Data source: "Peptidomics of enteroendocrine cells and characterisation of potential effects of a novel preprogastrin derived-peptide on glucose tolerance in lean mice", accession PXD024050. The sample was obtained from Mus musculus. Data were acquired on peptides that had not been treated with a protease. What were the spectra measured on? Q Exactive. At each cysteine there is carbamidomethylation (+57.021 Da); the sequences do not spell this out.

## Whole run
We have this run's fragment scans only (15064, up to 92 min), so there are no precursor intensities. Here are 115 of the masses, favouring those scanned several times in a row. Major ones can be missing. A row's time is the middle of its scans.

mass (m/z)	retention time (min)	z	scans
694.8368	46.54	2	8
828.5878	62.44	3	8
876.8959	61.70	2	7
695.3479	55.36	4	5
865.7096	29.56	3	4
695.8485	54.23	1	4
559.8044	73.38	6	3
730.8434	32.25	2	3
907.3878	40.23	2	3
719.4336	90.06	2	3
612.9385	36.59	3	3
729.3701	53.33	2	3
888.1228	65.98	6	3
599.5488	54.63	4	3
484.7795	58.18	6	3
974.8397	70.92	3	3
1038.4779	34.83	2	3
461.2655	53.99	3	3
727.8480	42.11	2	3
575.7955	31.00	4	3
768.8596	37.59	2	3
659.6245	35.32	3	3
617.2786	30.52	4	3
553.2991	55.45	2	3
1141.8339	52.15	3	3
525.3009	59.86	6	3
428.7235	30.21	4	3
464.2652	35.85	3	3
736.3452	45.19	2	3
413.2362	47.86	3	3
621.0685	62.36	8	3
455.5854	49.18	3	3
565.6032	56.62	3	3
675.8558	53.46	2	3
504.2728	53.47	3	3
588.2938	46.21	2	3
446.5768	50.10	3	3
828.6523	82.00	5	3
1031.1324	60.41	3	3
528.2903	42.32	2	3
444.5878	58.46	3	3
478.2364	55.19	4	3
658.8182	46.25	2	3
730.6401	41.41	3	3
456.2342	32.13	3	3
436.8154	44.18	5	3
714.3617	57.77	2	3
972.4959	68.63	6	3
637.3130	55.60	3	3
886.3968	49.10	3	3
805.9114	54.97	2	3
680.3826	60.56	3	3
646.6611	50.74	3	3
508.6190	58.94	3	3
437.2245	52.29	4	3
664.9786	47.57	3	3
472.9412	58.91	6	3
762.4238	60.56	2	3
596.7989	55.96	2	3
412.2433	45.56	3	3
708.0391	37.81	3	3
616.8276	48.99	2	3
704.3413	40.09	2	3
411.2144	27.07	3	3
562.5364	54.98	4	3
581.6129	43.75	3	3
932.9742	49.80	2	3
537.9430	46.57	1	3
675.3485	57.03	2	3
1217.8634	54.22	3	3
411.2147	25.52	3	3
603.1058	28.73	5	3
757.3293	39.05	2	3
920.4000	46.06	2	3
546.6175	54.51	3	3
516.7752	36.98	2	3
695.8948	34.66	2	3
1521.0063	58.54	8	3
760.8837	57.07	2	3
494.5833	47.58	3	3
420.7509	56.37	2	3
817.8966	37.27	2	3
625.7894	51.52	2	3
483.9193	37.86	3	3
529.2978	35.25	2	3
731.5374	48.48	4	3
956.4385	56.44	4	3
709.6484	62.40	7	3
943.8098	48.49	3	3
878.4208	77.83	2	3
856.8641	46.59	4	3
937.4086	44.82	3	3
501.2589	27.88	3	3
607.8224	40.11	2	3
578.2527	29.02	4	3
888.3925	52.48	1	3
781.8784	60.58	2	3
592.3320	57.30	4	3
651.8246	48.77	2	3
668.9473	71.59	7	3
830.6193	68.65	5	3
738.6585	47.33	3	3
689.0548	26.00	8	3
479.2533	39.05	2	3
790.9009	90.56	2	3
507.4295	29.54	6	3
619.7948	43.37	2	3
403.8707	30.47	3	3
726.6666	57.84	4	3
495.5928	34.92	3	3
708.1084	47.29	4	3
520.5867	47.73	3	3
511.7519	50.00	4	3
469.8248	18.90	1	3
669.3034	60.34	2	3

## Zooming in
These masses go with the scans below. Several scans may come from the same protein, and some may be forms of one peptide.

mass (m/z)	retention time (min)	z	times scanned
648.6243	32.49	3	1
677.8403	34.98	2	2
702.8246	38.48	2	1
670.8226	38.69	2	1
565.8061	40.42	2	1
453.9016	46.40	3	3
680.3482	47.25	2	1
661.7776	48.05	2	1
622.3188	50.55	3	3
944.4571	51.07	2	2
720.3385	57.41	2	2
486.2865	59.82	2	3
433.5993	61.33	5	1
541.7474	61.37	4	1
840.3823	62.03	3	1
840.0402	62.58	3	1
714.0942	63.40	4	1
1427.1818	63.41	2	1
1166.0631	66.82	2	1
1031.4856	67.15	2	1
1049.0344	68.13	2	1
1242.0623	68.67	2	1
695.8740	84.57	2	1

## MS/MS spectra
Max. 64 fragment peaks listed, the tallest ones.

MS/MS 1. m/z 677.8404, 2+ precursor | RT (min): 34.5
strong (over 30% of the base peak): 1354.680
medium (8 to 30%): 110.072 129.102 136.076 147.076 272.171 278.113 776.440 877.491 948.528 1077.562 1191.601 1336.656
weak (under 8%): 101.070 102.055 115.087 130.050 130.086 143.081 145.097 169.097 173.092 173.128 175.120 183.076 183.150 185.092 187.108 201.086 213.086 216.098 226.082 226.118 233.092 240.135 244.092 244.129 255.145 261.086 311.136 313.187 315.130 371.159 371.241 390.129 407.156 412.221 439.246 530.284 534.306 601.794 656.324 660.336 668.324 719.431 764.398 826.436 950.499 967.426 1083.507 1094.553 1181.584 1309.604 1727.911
Best candidate: YNEATGGKYVPR [very high, 99%]
Protein: Tubulin beta-4B chain (Tubb4b, P68372) (or a close relative)
Fragment matches: E immonium at 102.055, Y immonium at 136.076, int(AT-CO) at 145.097, int(AT) at 173.092, y1 at 175.120, int(EA-H2O) at 183.076, int(EA) at 201.086, int(TGG) at 216.098, int(NE-H2O) at 226.082, int(NE) at 244.092, y2-NH3 at 255.145, b2-NH3 at 261.086, y2 at 272.171, b2 at 278.113, int(NEA) at 315.130, y3 at 371.241, b3-NH3 at 390.129, b3 at 407.156, y8^2+ at 439.246, y10-H2O^2+ at 530.284, y4 at 534.306, y6 at 719.431, y7 at 776.440, y8 at 877.491, y9 at 948.528, b9-NH3 at 967.426, y10 at 1077.562, b10 at 1083.507, y11 at 1191.601, p at 1354.680

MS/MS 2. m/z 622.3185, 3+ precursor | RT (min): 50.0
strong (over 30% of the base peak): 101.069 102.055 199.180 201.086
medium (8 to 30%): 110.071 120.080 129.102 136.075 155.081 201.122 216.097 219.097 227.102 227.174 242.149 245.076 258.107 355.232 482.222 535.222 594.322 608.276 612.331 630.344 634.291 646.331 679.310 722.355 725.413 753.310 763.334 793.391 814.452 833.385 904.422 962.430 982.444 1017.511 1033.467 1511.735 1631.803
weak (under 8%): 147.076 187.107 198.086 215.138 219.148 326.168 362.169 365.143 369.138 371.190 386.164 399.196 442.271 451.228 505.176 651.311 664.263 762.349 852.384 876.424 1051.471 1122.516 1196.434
Best candidate: LLQSSTIAAQVHDGPQEA [very high, 99%]
Protein: Polymeric immunoglobulin receptor (Pigr, O70570)
Fragment matches: E immonium at 102.055, H immonium at 110.071, a2 at 199.180, y2-H2O at 201.086, y2 at 219.097, b2 at 227.174, b3 at 355.232, b4 at 442.271, b6-H2O at 612.331, b6 at 630.344, b7-H2O at 725.413, y7 at 753.310, b8 at 814.452, y8 at 852.384, y17^2+ at 876.424, y9-H2O at 962.430, y10-H2O at 1033.467, y10 at 1051.471, y11 at 1122.516

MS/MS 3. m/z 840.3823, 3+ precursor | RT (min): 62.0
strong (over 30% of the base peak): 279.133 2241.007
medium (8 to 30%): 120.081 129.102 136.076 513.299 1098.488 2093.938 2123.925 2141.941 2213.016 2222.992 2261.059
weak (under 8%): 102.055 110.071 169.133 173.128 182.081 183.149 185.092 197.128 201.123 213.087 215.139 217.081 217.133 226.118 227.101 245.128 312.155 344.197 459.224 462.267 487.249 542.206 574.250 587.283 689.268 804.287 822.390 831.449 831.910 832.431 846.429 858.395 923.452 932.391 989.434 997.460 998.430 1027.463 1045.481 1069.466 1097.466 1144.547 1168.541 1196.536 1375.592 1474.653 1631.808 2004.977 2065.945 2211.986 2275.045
Best candidate: FPVDDDDKIVGGYTCRESSVPY [very high, 99%]
Protein: Anionic trypsin-2 (Prss2, P07146)
Fragment matches: E immonium at 102.055, F immonium at 120.081, Y immonium at 136.076, int(PV-CO) at 169.133, y1 at 182.081, int(PV) at 197.128, int(ES) at 217.081, a2 at 217.133, b2 at 245.128, y2 at 279.133, int(PVD) at 312.155, b3 at 344.197, b4 at 459.224, int(PVDDD) at 542.206, b5 at 574.250, b8 at 932.391, b9-H2O at 1027.463, b9 at 1045.481, y9 at 1098.488, b10 at 1144.547, y12 at 1375.592, y13 at 1474.653, b19-H2O at 2123.925, b19 at 2141.941, a20 at 2213.016, b20-H2O at 2222.992, b20 at 2241.007

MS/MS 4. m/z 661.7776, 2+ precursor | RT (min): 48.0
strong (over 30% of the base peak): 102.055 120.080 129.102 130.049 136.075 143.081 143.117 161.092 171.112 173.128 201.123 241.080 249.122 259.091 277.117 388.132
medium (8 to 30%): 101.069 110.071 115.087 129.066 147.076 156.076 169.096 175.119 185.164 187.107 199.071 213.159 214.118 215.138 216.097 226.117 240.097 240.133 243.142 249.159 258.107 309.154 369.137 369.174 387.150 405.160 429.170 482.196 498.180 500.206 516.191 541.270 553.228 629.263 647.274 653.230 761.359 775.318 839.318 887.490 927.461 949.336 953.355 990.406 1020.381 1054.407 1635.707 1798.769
Best candidate: (+42.01)-SEEQFGGDGAAAAA [very high, 99%]
Protein: Heterogeneous nuclear ribonucleoprotein D0 (Hnrnpd, Q60668)
Fragment matches: Q immonium at 101.069, a1 at 102.055, F immonium at 120.080, b1 at 130.049, y2-H2O at 143.081, y2 at 161.092, y3-H2O at 214.118, b2-H2O at 241.080, b2 at 259.091, int(EEQ-H2O) at 369.137, int(EEQ) at 387.150, b3 at 388.132, b4-H2O at 498.180, b4 at 516.191, b9 at 949.336, b10 at 1020.381

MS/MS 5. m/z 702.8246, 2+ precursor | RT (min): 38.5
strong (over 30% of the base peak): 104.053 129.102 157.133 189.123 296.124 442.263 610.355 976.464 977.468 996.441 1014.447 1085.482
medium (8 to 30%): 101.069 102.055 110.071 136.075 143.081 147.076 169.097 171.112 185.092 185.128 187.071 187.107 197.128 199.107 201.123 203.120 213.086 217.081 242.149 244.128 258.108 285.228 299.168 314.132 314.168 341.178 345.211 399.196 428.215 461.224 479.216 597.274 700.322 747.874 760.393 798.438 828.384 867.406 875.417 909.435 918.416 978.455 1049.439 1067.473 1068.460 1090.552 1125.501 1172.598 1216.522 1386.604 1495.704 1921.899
Best candidate: AAVGGSAGEQEGAMVA [very high, 99%]
Protein: Heterogeneous nuclear ribonucleoprotein D0 (Hnrnpd, Q60668)
Fragment matches: E immonium at 102.055, M immonium at 104.053, b2 at 143.081, y2-H2O at 171.112, y2 at 189.123, b3 at 242.149, int(AGE) at 258.108, b4 at 299.168, b9 at 700.322, b10 at 828.384, b12-H2O at 996.441, b12 at 1014.447, b13-H2O at 1067.473, b13-NH3 at 1068.460, b13 at 1085.482, b14 at 1216.522

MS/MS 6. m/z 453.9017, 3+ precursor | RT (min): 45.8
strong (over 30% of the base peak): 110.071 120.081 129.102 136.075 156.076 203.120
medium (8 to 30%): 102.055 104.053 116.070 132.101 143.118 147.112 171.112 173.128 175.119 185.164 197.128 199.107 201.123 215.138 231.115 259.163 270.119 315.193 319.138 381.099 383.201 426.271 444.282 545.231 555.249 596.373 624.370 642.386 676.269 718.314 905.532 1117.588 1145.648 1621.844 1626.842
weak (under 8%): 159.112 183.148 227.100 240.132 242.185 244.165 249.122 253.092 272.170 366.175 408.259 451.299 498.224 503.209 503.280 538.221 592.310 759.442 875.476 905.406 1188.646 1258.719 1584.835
Best candidate: KLTTPTYGDLNH [very high, 99%]
Protein: Tubulin beta-4B chain (Tubb4b, P68372) (or a close relative)
Fragment matches: H immonium at 110.071, Y immonium at 136.075, y1 at 156.076, b2 at 242.185, y2-NH3 at 253.092, y2 at 270.119, y3-NH3 at 366.175, y3 at 383.201, b4-H2O at 426.271, b4 at 444.282, y4 at 498.224, y5-NH3 at 538.221, y5 at 555.249, b6-H2O at 624.370, b6 at 642.386, y6 at 718.314

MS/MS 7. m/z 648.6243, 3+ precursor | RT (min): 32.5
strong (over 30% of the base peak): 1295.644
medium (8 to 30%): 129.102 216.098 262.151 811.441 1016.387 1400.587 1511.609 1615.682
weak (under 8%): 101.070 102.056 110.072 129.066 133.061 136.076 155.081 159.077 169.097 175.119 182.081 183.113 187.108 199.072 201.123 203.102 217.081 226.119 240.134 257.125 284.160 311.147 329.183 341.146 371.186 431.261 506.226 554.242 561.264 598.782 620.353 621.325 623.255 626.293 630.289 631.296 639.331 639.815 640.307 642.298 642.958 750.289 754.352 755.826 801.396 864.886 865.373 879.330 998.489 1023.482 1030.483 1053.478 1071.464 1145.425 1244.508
Best candidate: TNLSQGVVEHEEDEDSR [very high, 99%]
Protein: Solute carrier family 12 member 7 (Slc12a7, Q9WVL3)
Fragment matches: Q immonium at 101.070, E immonium at 102.056, H immonium at 110.072, y1 at 175.119, b2-NH3 at 199.072, b2 at 216.098, y2 at 262.151, b3 at 329.183, y4 at 506.226, p-NH3^3+ at 642.958, y6 at 750.289, y13-H2O^2+ at 755.826, y15^2+ at 864.886, y7 at 879.330, y8 at 1016.387, y9 at 1145.425, y10 at 1244.508, y12 at 1400.587, y13-NH3 at 1511.609, y14 at 1615.682

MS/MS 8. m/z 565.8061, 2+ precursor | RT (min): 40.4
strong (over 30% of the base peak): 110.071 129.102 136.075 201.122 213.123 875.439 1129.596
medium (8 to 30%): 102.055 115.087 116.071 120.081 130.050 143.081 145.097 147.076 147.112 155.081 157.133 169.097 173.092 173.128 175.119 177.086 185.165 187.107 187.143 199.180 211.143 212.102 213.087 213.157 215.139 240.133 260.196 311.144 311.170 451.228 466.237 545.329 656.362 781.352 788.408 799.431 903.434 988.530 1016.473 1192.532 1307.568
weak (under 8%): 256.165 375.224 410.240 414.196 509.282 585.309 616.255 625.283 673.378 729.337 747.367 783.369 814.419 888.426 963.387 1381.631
Best candidate: AALSDQGLDIK [very high, 99%]
Protein: Palladin (Palld, Q9ET54)
Fragment matches: a2 at 115.087, y1-H2O at 129.102, b2 at 143.081, y1 at 147.112, b3 at 256.165, y2 at 260.196, y3 at 375.224, int(DQGL) at 414.196, y5 at 545.329, b7-H2O at 625.283, y6-NH3 at 656.362, y6 at 673.378, y7 at 788.408, y8 at 875.439, y9 at 988.530

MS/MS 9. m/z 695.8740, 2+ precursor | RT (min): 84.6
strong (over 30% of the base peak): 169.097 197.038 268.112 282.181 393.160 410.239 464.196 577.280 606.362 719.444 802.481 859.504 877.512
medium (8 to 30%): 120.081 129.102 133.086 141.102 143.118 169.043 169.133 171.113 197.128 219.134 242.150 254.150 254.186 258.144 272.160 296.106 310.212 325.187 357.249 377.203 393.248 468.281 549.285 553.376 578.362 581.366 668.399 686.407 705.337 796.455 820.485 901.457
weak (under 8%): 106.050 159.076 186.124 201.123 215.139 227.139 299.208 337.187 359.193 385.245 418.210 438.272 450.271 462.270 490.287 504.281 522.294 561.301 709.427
Best candidate: ALSSLDKEGLSALS [high, 90%]
Protein: Protein TANC1 (Tanc1, Q0VGY8)
Fragment matches: y1 at 106.050, y2-H2O at 201.123, y2 at 219.134, b3-H2O at 254.150, b3 at 272.160, b4 at 359.193, y4 at 377.203, y5 at 490.287, b9 at 901.457

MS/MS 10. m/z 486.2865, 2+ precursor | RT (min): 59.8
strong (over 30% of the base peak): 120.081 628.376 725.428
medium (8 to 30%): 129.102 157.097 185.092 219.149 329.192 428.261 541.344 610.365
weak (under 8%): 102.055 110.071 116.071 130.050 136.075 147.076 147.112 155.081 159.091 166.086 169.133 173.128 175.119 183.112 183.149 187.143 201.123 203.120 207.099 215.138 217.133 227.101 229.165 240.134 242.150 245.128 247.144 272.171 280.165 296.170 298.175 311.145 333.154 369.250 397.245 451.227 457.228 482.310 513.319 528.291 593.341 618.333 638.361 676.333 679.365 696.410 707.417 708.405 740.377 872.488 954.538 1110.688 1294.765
Best candidate: VFPSIVGRP [very high, 99%]
Protein: Actin, cytoplasmic 1 (Actb, P60710) (or a close relative)
Fragment matches: y1 at 116.071, F immonium at 120.081, int(VG-CO) at 129.102, int(VG) at 157.097, int(SI-CO) at 173.128, int(SI-H2O) at 183.112, int(PS) at 185.092, int(SI) at 201.123, int(FP-CO) at 217.133, a2 at 219.149, int(FP) at 245.128, b2 at 247.144, y2 at 272.171, int(PSI-H2O) at 280.165, int(PSI) at 298.175, y3 at 329.192, int(PSIV) at 397.245, y4 at 428.261, y5 at 541.344, y6-H2O at 610.365, y6 at 628.376, y7-H2O at 707.417, y7-NH3 at 708.405, y7 at 725.428, y8 at 872.488

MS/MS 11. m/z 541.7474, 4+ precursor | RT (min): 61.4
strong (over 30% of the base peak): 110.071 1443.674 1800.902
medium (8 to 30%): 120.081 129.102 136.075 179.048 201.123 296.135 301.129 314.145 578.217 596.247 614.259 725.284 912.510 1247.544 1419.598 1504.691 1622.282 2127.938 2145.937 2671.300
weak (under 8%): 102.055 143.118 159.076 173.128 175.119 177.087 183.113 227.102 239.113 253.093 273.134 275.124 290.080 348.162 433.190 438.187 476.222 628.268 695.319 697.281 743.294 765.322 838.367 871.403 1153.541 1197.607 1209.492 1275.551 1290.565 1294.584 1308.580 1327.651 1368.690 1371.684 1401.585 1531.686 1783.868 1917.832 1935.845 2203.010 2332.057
Best candidate: EVHDDFLHYHSGIYHHTG [high, 90%]
Protein: Dipeptidyl peptidase 1 (Ctsc, P97821)
Fragment matches: a1 at 102.055, H immonium at 110.071, F immonium at 120.081, Y immonium at 136.075, y2-H2O at 159.076, y2 at 177.087, a2 at 201.123, int(HT) at 239.113, int(HD) at 253.093, int(HY-CO) at 273.134, int(HH) at 275.124, y3-H2O at 296.135, int(HY) at 301.129, y3 at 314.145, b3-H2O at 348.162, y4-H2O at 433.190, int(HYH) at 438.187, b5-H2O at 578.217, b6-H2O at 725.284, b6 at 743.294, b7-H2O at 838.367, y8 at 871.403, b10-H2O at 1275.551, y11-H2O at 1290.565, y11 at 1308.580, b12-H2O at 1419.598, y16-H2O at 1917.832, y16 at 1935.845

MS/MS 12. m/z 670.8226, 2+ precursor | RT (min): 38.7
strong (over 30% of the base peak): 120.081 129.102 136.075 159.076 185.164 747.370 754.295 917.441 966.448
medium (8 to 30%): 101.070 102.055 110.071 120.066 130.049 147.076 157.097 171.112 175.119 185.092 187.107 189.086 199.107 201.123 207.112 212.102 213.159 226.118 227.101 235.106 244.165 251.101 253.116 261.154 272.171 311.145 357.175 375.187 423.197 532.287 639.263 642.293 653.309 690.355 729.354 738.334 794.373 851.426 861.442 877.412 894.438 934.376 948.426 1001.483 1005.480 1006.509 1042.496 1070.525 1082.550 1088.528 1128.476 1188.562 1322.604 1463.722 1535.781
Best candidate: VISDEHGIDPTGT [high, 90%]
Protein: Tubulin beta-4B chain (Tubb4b, P68372) (or a close relative)
Fragment matches: y1-H2O at 102.055, H immonium at 110.071, y1 at 120.066, y2-H2O at 159.076, a2 at 185.164, b2 at 213.159, y4-H2O at 357.175, y4 at 375.187, int(HGID) at 423.197, b7 at 738.334, b8 at 851.426, b9 at 966.448, y11 at 1128.476

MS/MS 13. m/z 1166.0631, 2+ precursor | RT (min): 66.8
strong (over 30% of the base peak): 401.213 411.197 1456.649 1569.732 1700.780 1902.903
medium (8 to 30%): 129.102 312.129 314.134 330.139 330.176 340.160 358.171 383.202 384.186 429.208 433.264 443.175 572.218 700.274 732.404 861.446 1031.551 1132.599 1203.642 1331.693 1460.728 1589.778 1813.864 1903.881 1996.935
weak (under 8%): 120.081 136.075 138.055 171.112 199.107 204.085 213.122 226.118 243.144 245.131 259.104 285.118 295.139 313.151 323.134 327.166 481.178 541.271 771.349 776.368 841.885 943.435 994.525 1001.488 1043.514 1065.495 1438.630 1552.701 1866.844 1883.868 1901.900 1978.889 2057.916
Best candidate: ASGGGVPTDEEQATGLEREIMIA [high, 90%]
Protein: Cytochrome c oxidase subunit 5B, mitochondrial (Cox5b, P19536)
Fragment matches: int(SGGG) at 259.104, b5-H2O at 312.129, int(PTD) at 314.134, b5 at 330.139, int(QATG) at 358.171, a6 at 401.213, b6-H2O at 411.197, b6 at 429.208, int(PTDE) at 443.175, int(PTDEE) at 572.218, int(PTDEEQ) at 700.274, y6 at 732.404, y7 at 861.446, y17-NH3^2+ at 943.435, y18^2+ at 1001.488, y9 at 1031.551, y10 at 1132.599, y11 at 1203.642, y12 at 1331.693, y13 at 1460.728, y14 at 1589.778, b19-H2O at 1866.844, y17 at 1902.903

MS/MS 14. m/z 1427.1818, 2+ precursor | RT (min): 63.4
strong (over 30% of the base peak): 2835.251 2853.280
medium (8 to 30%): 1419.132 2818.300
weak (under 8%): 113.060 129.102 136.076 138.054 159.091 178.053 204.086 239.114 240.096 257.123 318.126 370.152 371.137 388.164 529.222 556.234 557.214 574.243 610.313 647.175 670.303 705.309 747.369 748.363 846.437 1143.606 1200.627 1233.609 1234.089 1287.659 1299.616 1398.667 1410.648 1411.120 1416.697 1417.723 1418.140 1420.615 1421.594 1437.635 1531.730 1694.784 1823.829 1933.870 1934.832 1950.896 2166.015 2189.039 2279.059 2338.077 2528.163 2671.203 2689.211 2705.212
Best candidate: QQMWISKQEYDESGPSIVHRKCF [very high, 99%]
Protein: Actin, cytoplasmic 1 (Actb, P60710) (or a close relative)
Fragment matches: Y immonium at 136.076, W immonium at 159.091, b2-H2O at 239.114, b2-NH3 at 240.096, b2 at 257.123, b3-H2O at 370.152, b3-NH3 at 371.137, b3 at 388.164, b4-H2O at 556.234, b4-NH3 at 557.214, b4 at 574.243, y4 at 610.313, b5-NH3 at 670.303, y5 at 747.369, y6 at 846.437, y9 at 1143.606, y10 at 1200.627, y11 at 1287.659, y12 at 1416.697, b11-NH3 at 1420.615, b11 at 1437.635, y13 at 1531.730, y14 at 1694.784, y15 at 1823.829, y16-H2O at 1933.870

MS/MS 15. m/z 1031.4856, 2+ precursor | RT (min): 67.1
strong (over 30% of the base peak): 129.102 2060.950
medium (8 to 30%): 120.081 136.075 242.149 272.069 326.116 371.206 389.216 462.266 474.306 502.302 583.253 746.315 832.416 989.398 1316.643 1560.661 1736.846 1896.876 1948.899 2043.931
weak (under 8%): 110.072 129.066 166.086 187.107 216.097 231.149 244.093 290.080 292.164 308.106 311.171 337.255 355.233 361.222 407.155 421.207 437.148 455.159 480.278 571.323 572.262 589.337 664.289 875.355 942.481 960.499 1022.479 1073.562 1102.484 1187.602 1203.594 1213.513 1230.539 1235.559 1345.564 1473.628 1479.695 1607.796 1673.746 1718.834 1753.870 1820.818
Best candidate: (+42.01)-AKFLSQDQINEYKECF [very high, 99%]
Protein: Calmodulin-like protein 4 (Calml4, Q91WQ9)
Fragment matches: F immonium at 120.081, Y immonium at 136.075, y1 at 166.086, int(SQ) at 216.097, b2 at 242.149, int(QD) at 244.093, int(EC-H2O) at 272.069, int(EC) at 290.080, int(YK) at 292.164, y2-H2O at 308.106, y2 at 326.116, a3 at 361.222, b3-H2O at 371.206, b3 at 389.216, int(NEY) at 407.155, int(EYK) at 421.207, y3-H2O at 437.148, y3 at 455.159, a4 at 474.306, b4 at 502.302, b5-H2O at 571.323, y4 at 583.253, b5 at 589.337, y10-H2O^2+ at 664.289, y5 at 746.315, b7 at 832.416, y6 at 875.355, y7 at 989.398, p-H2O^2+ at 1022.479, b9 at 1073.562, y8 at 1102.484, b10 at 1187.602, y9-NH3 at 1213.513, y9 at 1230.539, b11 at 1316.643, y10 at 1345.564, y11 at 1473.628, b12 at 1479.695, y12 at 1560.661, b13 at 1607.796, y13 at 1673.746, b14-H2O at 1718.834, b14 at 1736.846, y14 at 1820.818, b15 at 1896.876, y15 at 1948.899

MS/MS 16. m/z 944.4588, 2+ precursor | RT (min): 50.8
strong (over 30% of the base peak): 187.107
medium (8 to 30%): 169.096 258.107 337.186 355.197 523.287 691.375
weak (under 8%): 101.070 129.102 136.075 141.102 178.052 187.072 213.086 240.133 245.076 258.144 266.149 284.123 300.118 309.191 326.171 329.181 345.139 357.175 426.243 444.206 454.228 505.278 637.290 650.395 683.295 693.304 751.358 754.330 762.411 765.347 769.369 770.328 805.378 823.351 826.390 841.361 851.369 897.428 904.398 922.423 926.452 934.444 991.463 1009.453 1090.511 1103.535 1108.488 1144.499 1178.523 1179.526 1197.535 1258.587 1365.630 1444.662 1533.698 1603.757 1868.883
Best candidate: DAAVSPDLGAGGDAPAPAPAPA [very high, 99%]
Protein: Diacylglycerol O-acyltransferase 1 (Dgat1, Q9Z2A7)
Fragment matches: y2-H2O at 169.096, b2 at 187.072, y2 at 187.107, int(PD) at 213.086, y3-H2O at 240.133, b3 at 258.107, y3 at 258.144, int(PAP) at 266.149, int(DAP) at 284.123, int(SPD) at 300.118, int(PDL) at 326.171, a4 at 329.181, y4-H2O at 337.186, y4 at 355.197, b4 at 357.175, b5 at 444.206, int(PDLGA) at 454.228, int(PAPAPA) at 505.278, y6 at 523.287, y8 at 691.375, b8-H2O at 751.358, y9 at 762.411, b8 at 769.369, b9 at 826.390, b10 at 897.428, b13-H2O at 1108.488, b14-H2O at 1179.526, b14 at 1197.535, b16 at 1365.630, b17-H2O at 1444.662, b18 at 1533.698

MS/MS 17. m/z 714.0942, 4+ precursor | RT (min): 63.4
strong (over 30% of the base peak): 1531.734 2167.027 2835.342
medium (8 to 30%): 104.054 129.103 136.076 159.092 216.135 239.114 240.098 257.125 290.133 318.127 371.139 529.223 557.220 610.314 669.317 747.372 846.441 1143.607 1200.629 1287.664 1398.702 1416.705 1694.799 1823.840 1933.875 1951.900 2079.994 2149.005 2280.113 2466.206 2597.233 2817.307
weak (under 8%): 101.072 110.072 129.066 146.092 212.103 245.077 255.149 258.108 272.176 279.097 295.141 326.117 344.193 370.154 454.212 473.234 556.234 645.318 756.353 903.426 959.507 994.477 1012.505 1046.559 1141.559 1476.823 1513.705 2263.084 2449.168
The same neutral mass as scan 14, in a different charge state and at about the same time. The peaks in common include scan 14's y6, y9, y10, y11, y12, y13, y14 and y15.
Best candidate: QQMWISKQEYDESGPSIVHRKCF [very high, 99%]
Protein: Actin, cytoplasmic 1 (Actb, P60710) (or a close relative)
Fragment matches: a1 at 101.072, M immonium at 104.054, H immonium at 110.072, Y immonium at 136.076, W immonium at 159.092, int(SK) at 216.135, b2-H2O at 239.114, b2-NH3 at 240.098, int(DE) at 245.077, b2 at 257.125, int(QE) at 258.108, int(YD) at 279.097, int(MW-CO) at 290.133, int(MW) at 318.127, y2 at 326.117, int(SKQ) at 344.193, b3-H2O at 370.154, b3-NH3 at 371.139, y3 at 454.212, int(SKQE) at 473.234, b4-H2O at 556.234, b4-NH3 at 557.220, y4 at 610.314, b5-H2O at 669.317, y5 at 747.372, b6-H2O at 756.353, y6 at 846.441, y15-H2O^2+ at 903.426, b8-H2O at 1012.505, y8 at 1046.559, y9 at 1143.607, y10 at 1200.629, y11 at 1287.664, y12-H2O at 1398.702, y12 at 1416.705, y13 at 1531.734, y14 at 1694.799, y15 at 1823.840, y16-H2O at 1933.875, y16 at 1951.900, y17 at 2079.994, y18-H2O at 2149.005, y18 at 2167.027, y19-NH3 at 2263.084, y19 at 2280.113, y20-NH3 at 2449.168, y20 at 2466.206, y21 at 2597.233

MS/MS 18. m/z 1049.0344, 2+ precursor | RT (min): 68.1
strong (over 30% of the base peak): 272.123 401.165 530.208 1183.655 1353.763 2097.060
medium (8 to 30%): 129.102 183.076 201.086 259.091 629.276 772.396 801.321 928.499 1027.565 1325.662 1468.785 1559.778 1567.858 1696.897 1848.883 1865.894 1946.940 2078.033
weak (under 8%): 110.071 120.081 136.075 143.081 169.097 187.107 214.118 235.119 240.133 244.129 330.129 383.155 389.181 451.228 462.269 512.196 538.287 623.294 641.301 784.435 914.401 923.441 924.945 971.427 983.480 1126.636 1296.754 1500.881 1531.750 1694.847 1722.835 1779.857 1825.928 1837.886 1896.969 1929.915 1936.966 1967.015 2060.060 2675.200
Best candidate: (+42.01)-SAAEEVDGLGVVRPHYGSVL [very high, 99%]
Protein: Ras GTPase-activating-like protein IQGAP1 (Iqgap1, Q9JKF1)
Fragment matches: H immonium at 110.071, Y immonium at 136.075, int(AA) at 143.081, int(SV-H2O) at 169.097, b2-H2O at 183.076, int(SV) at 187.107, b2 at 201.086, int(PH) at 235.119, a3 at 244.129, int(EE) at 259.091, b3 at 272.123, int(AEE) at 330.129, b4-H2O at 383.155, b4 at 401.165, b5-H2O at 512.196, b5 at 530.208, y5 at 538.287, b6 at 629.276, int(PHYGSV) at 641.301, y7 at 772.396, y15^2+ at 784.435, b8 at 801.321, b9 at 914.401, b18-H2O^2+ at 924.945, y8 at 928.499, b10 at 971.427, b19^2+ at 983.480, y9 at 1027.565, y10 at 1126.636, y11 at 1183.655, y12 at 1296.754, b13 at 1325.662, y13 at 1353.763, y14 at 1468.785, b15 at 1559.778, y15 at 1567.858, a16 at 1694.847, y16 at 1696.897, b16 at 1722.835, b17 at 1779.857, y17 at 1825.928, b18-H2O at 1848.883, y18 at 1896.969, p at 2097.060

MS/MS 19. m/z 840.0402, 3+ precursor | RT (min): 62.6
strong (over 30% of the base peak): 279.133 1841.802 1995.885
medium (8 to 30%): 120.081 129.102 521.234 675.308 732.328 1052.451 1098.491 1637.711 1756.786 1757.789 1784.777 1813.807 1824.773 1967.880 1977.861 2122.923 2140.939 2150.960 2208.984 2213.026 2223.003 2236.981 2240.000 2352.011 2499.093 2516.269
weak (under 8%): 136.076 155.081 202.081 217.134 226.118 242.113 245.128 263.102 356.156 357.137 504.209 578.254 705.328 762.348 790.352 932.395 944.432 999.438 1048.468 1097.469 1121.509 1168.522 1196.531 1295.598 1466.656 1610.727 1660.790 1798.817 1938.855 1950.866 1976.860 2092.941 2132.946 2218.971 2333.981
Best candidate: FPVDDDDKIVGGYTCQENSVPY [low, 60%]; or anything else [low, 40%]
Protein: a variant or close relative of Anionic trypsin-2 (Prss2, P07146), if the peptide is right
Fragment matches: F immonium at 120.081, Y immonium at 136.076, a2 at 217.134, b2 at 245.128, y2 at 279.133, b8 at 932.395, y9 at 1097.469, b19-H2O at 2122.923, b19 at 2140.939, b20 at 2240.000

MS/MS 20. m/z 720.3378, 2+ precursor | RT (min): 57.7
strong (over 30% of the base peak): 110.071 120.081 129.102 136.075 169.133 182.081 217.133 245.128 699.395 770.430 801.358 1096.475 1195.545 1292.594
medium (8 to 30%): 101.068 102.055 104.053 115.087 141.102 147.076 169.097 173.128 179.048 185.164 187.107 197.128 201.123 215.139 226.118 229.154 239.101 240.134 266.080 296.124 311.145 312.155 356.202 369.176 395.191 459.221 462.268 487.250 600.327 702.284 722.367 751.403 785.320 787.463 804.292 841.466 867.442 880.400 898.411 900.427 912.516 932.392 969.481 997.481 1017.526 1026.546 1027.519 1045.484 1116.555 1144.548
Against scan 3, this peptide measures about 1079.46 Da lighter. Recurring here: that scan's b2, b4, b8, b9, b10 and y1. Moved by the same mass: scan 3's y12 to 296.124 (y3 here), y13 to 395.191 (y4 here).
Best candidate: FPVDDDDKIVGGY [very high, 99%]
Protein: Anionic trypsin-2 (Prss2, P07146) (or a close relative)
Fragment matches: F immonium at 120.081, Y immonium at 136.075, y1 at 182.081, a2 at 217.133, y2 at 239.101, b2 at 245.128, y3 at 296.124, int(PVD) at 312.155, y4 at 395.191, b4 at 459.221, y7 at 751.403, b7 at 804.292, b8 at 932.392, b9 at 1045.484, y10 at 1096.475, a10 at 1116.555, b10 at 1144.548, y11 at 1195.545, y12 at 1292.594

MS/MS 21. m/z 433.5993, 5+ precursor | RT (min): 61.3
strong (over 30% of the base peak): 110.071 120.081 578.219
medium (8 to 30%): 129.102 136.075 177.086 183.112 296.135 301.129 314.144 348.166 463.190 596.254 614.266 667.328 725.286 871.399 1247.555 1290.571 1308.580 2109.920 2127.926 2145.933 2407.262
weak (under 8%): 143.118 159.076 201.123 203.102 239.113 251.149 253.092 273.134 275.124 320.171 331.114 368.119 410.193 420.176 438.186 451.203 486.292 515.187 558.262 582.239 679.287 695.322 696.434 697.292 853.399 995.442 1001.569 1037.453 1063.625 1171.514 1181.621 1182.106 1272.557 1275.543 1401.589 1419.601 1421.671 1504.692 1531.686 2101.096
The same neutral mass as scan 11, in a different charge state and at about the same time. Recurring here: scan 11's y2, y3, y8 and y11.
Best candidate: EVHDDFLHYHSGIYHHTG [high, 90%]
Protein: Dipeptidyl peptidase 1 (Ctsc, P97821)
Fragment matches: H immonium at 110.071, F immonium at 120.081, Y immonium at 136.075, y2-H2O at 159.076, y2 at 177.086, a2 at 201.123, int(HT) at 239.113, int(LH) at 251.149, int(HD) at 253.092, int(HY-CO) at 273.134, int(HH) at 275.124, y3-H2O at 296.135, int(HY) at 301.129, y3 at 314.144, b3-H2O at 348.166, int(HDD) at 368.119, int(HYH) at 438.186, y4 at 451.203, b4-H2O at 463.190, int(HDDF) at 515.187, b5-H2O at 578.219, y5-H2O at 596.254, y5 at 614.266, b6-H2O at 725.286, y8-H2O at 853.399, y8 at 871.399, y10 at 1171.514, b10-H2O at 1275.543, y11-H2O at 1290.571, y11 at 1308.580, b12-H2O at 1419.601, y12 at 1421.671

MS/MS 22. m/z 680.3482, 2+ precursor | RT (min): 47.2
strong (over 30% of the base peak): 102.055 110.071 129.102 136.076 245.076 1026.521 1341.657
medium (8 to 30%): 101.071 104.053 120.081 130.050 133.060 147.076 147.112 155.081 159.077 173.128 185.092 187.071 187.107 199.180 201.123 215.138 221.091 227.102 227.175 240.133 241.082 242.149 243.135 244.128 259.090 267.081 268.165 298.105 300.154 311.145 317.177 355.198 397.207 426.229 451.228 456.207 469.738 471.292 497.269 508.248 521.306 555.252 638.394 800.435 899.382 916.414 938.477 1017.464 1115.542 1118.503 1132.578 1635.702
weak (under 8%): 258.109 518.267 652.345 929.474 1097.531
Best candidate: KLTTPTYGDLNH [high, 90%]
Protein: Tubulin beta-4B chain (Tubb4b, P68372) (or a close relative)
Fragment matches: H immonium at 110.071, Y immonium at 136.076, y5 at 555.252, y8-NH3 at 899.382, y8 at 916.414, y9 at 1017.464, y10 at 1118.503

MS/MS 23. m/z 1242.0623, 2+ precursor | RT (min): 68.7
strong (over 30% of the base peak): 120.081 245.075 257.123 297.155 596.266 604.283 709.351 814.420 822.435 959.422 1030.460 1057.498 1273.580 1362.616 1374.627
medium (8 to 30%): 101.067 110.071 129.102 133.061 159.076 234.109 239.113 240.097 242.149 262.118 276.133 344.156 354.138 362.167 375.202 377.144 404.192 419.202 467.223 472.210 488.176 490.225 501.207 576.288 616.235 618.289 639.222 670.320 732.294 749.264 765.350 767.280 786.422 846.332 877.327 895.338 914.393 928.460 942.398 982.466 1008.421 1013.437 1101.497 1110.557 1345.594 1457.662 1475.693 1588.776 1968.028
Best candidate: ACEKNENLAANFLLQQNFDED [very high, 99%]
Protein: UV excision repair protein RAD23 homolog B (Rad23b, P54728)
Fragment matches: F immonium at 120.081, y2-H2O at 245.075, int(AAN) at 257.123, int(NFL) at 375.202, int(NFD) at 377.144, int(AANF) at 404.192, y5 at 639.222, b6 at 732.294, y6-H2O at 749.264, y6 at 767.280, b7 at 846.332, y7-H2O at 877.327, y7 at 895.338, b8-NH3 at 942.398, b8 at 959.422, y8 at 1008.421, b9-NH3 at 1013.437, b9 at 1030.460, b10 at 1101.497, b12-NH3 at 1345.594, b12 at 1362.616, b13-H2O at 1457.662, b13 at 1475.693, b14 at 1588.776

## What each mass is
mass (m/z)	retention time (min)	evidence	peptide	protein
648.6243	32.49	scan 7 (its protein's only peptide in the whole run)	TNLSQGVVEHEEDEDSR	Slc12a7 (rests on one peptide)
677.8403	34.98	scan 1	YNEATGGKYVPR	Tubb4b (or a close relative)
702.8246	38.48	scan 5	AAVGGSAGEQEGAMVA	Hnrnpd
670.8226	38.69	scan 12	VISDEHGIDPTGT	Tubb4b (or a close relative)
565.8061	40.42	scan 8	AALSDQGLDIK	Palld
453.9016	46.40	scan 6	KLTTPTYGDLNH	Tubb4b (or a close relative)
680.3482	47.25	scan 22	KLTTPTYGDLNH	Tubb4b (or a close relative)
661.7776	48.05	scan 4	(+42.01)-SEEQFGGDGAAAAA	Hnrnpd
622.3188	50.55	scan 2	LLQSSTIAAQVHDGPQEA	Pigr
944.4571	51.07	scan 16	DAAVSPDLGAGGDAPAPAPAPA	Dgat1
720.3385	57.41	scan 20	FPVDDDDKIVGGY	Prss2 (or a close relative)
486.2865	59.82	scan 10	VFPSIVGRP	Actb (or a close relative)
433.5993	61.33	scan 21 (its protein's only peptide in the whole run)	EVHDDFLHYHSGIYHHTG	Ctsc (rests on one peptide)
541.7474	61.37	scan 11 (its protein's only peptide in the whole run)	EVHDDFLHYHSGIYHHTG	Ctsc (rests on one peptide)
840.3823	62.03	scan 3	FPVDDDDKIVGGYTCRESSVPY	Prss2
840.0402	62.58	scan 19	FPVDDDDKIVGGYTCQENSVPY (uncertain)	a variant or close relative of Prss2, if the peptide is right
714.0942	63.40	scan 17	QQMWISKQEYDESGPSIVHRKCF	Actb (or a close relative)
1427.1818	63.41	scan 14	QQMWISKQEYDESGPSIVHRKCF	Actb (or a close relative)
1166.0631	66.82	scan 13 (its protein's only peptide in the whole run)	ASGGGVPTDEEQATGLEREIMIA	Cox5b (rests on one peptide)
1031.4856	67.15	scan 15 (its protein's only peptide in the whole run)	(+42.01)-AKFLSQDQINEYKECF	Calml4 (rests on one peptide)
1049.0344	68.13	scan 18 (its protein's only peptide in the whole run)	(+42.01)-SAAEEVDGLGVVRPHYGSVL	Iqgap1 (rests on one peptide)
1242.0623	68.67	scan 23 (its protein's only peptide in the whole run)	ACEKNENLAANFLLQQNFDED	Rad23b (rests on one peptide)
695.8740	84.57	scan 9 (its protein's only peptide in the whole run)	ALSSLDKEGLSALS	Tanc1 (rests on one peptide)

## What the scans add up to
- Scans 1, 6, 12 and 22: 3 peptides of Tubulin beta-4B chain (Tubb4b, P68372). These scans cover residues 23-35, 51-62 and 216-227 of its 445 residues. Each could also come from a close relative.
- Scans 3 and 20: 2 peptides of Anionic trypsin-2 (Prss2, P07146). These scans cover residues 16-37 of its 246 residues. 1 of the peptides could also come from a close relative. Scan 19 may belong here too.
- Scans 4 and 5: 2 peptides of Heterogeneous nuclear ribonucleoprotein D0 (Hnrnpd, Q60668). These scans cover residues 2-15 and 17-32 of its 355 residues.
- Scans 10, 14 and 17: 2 peptides of Actin, cytoplasmic 1 (Actb, P60710). These scans cover residues 30-38 and 353-375 of its 375 residues. Each could also come from a close relative.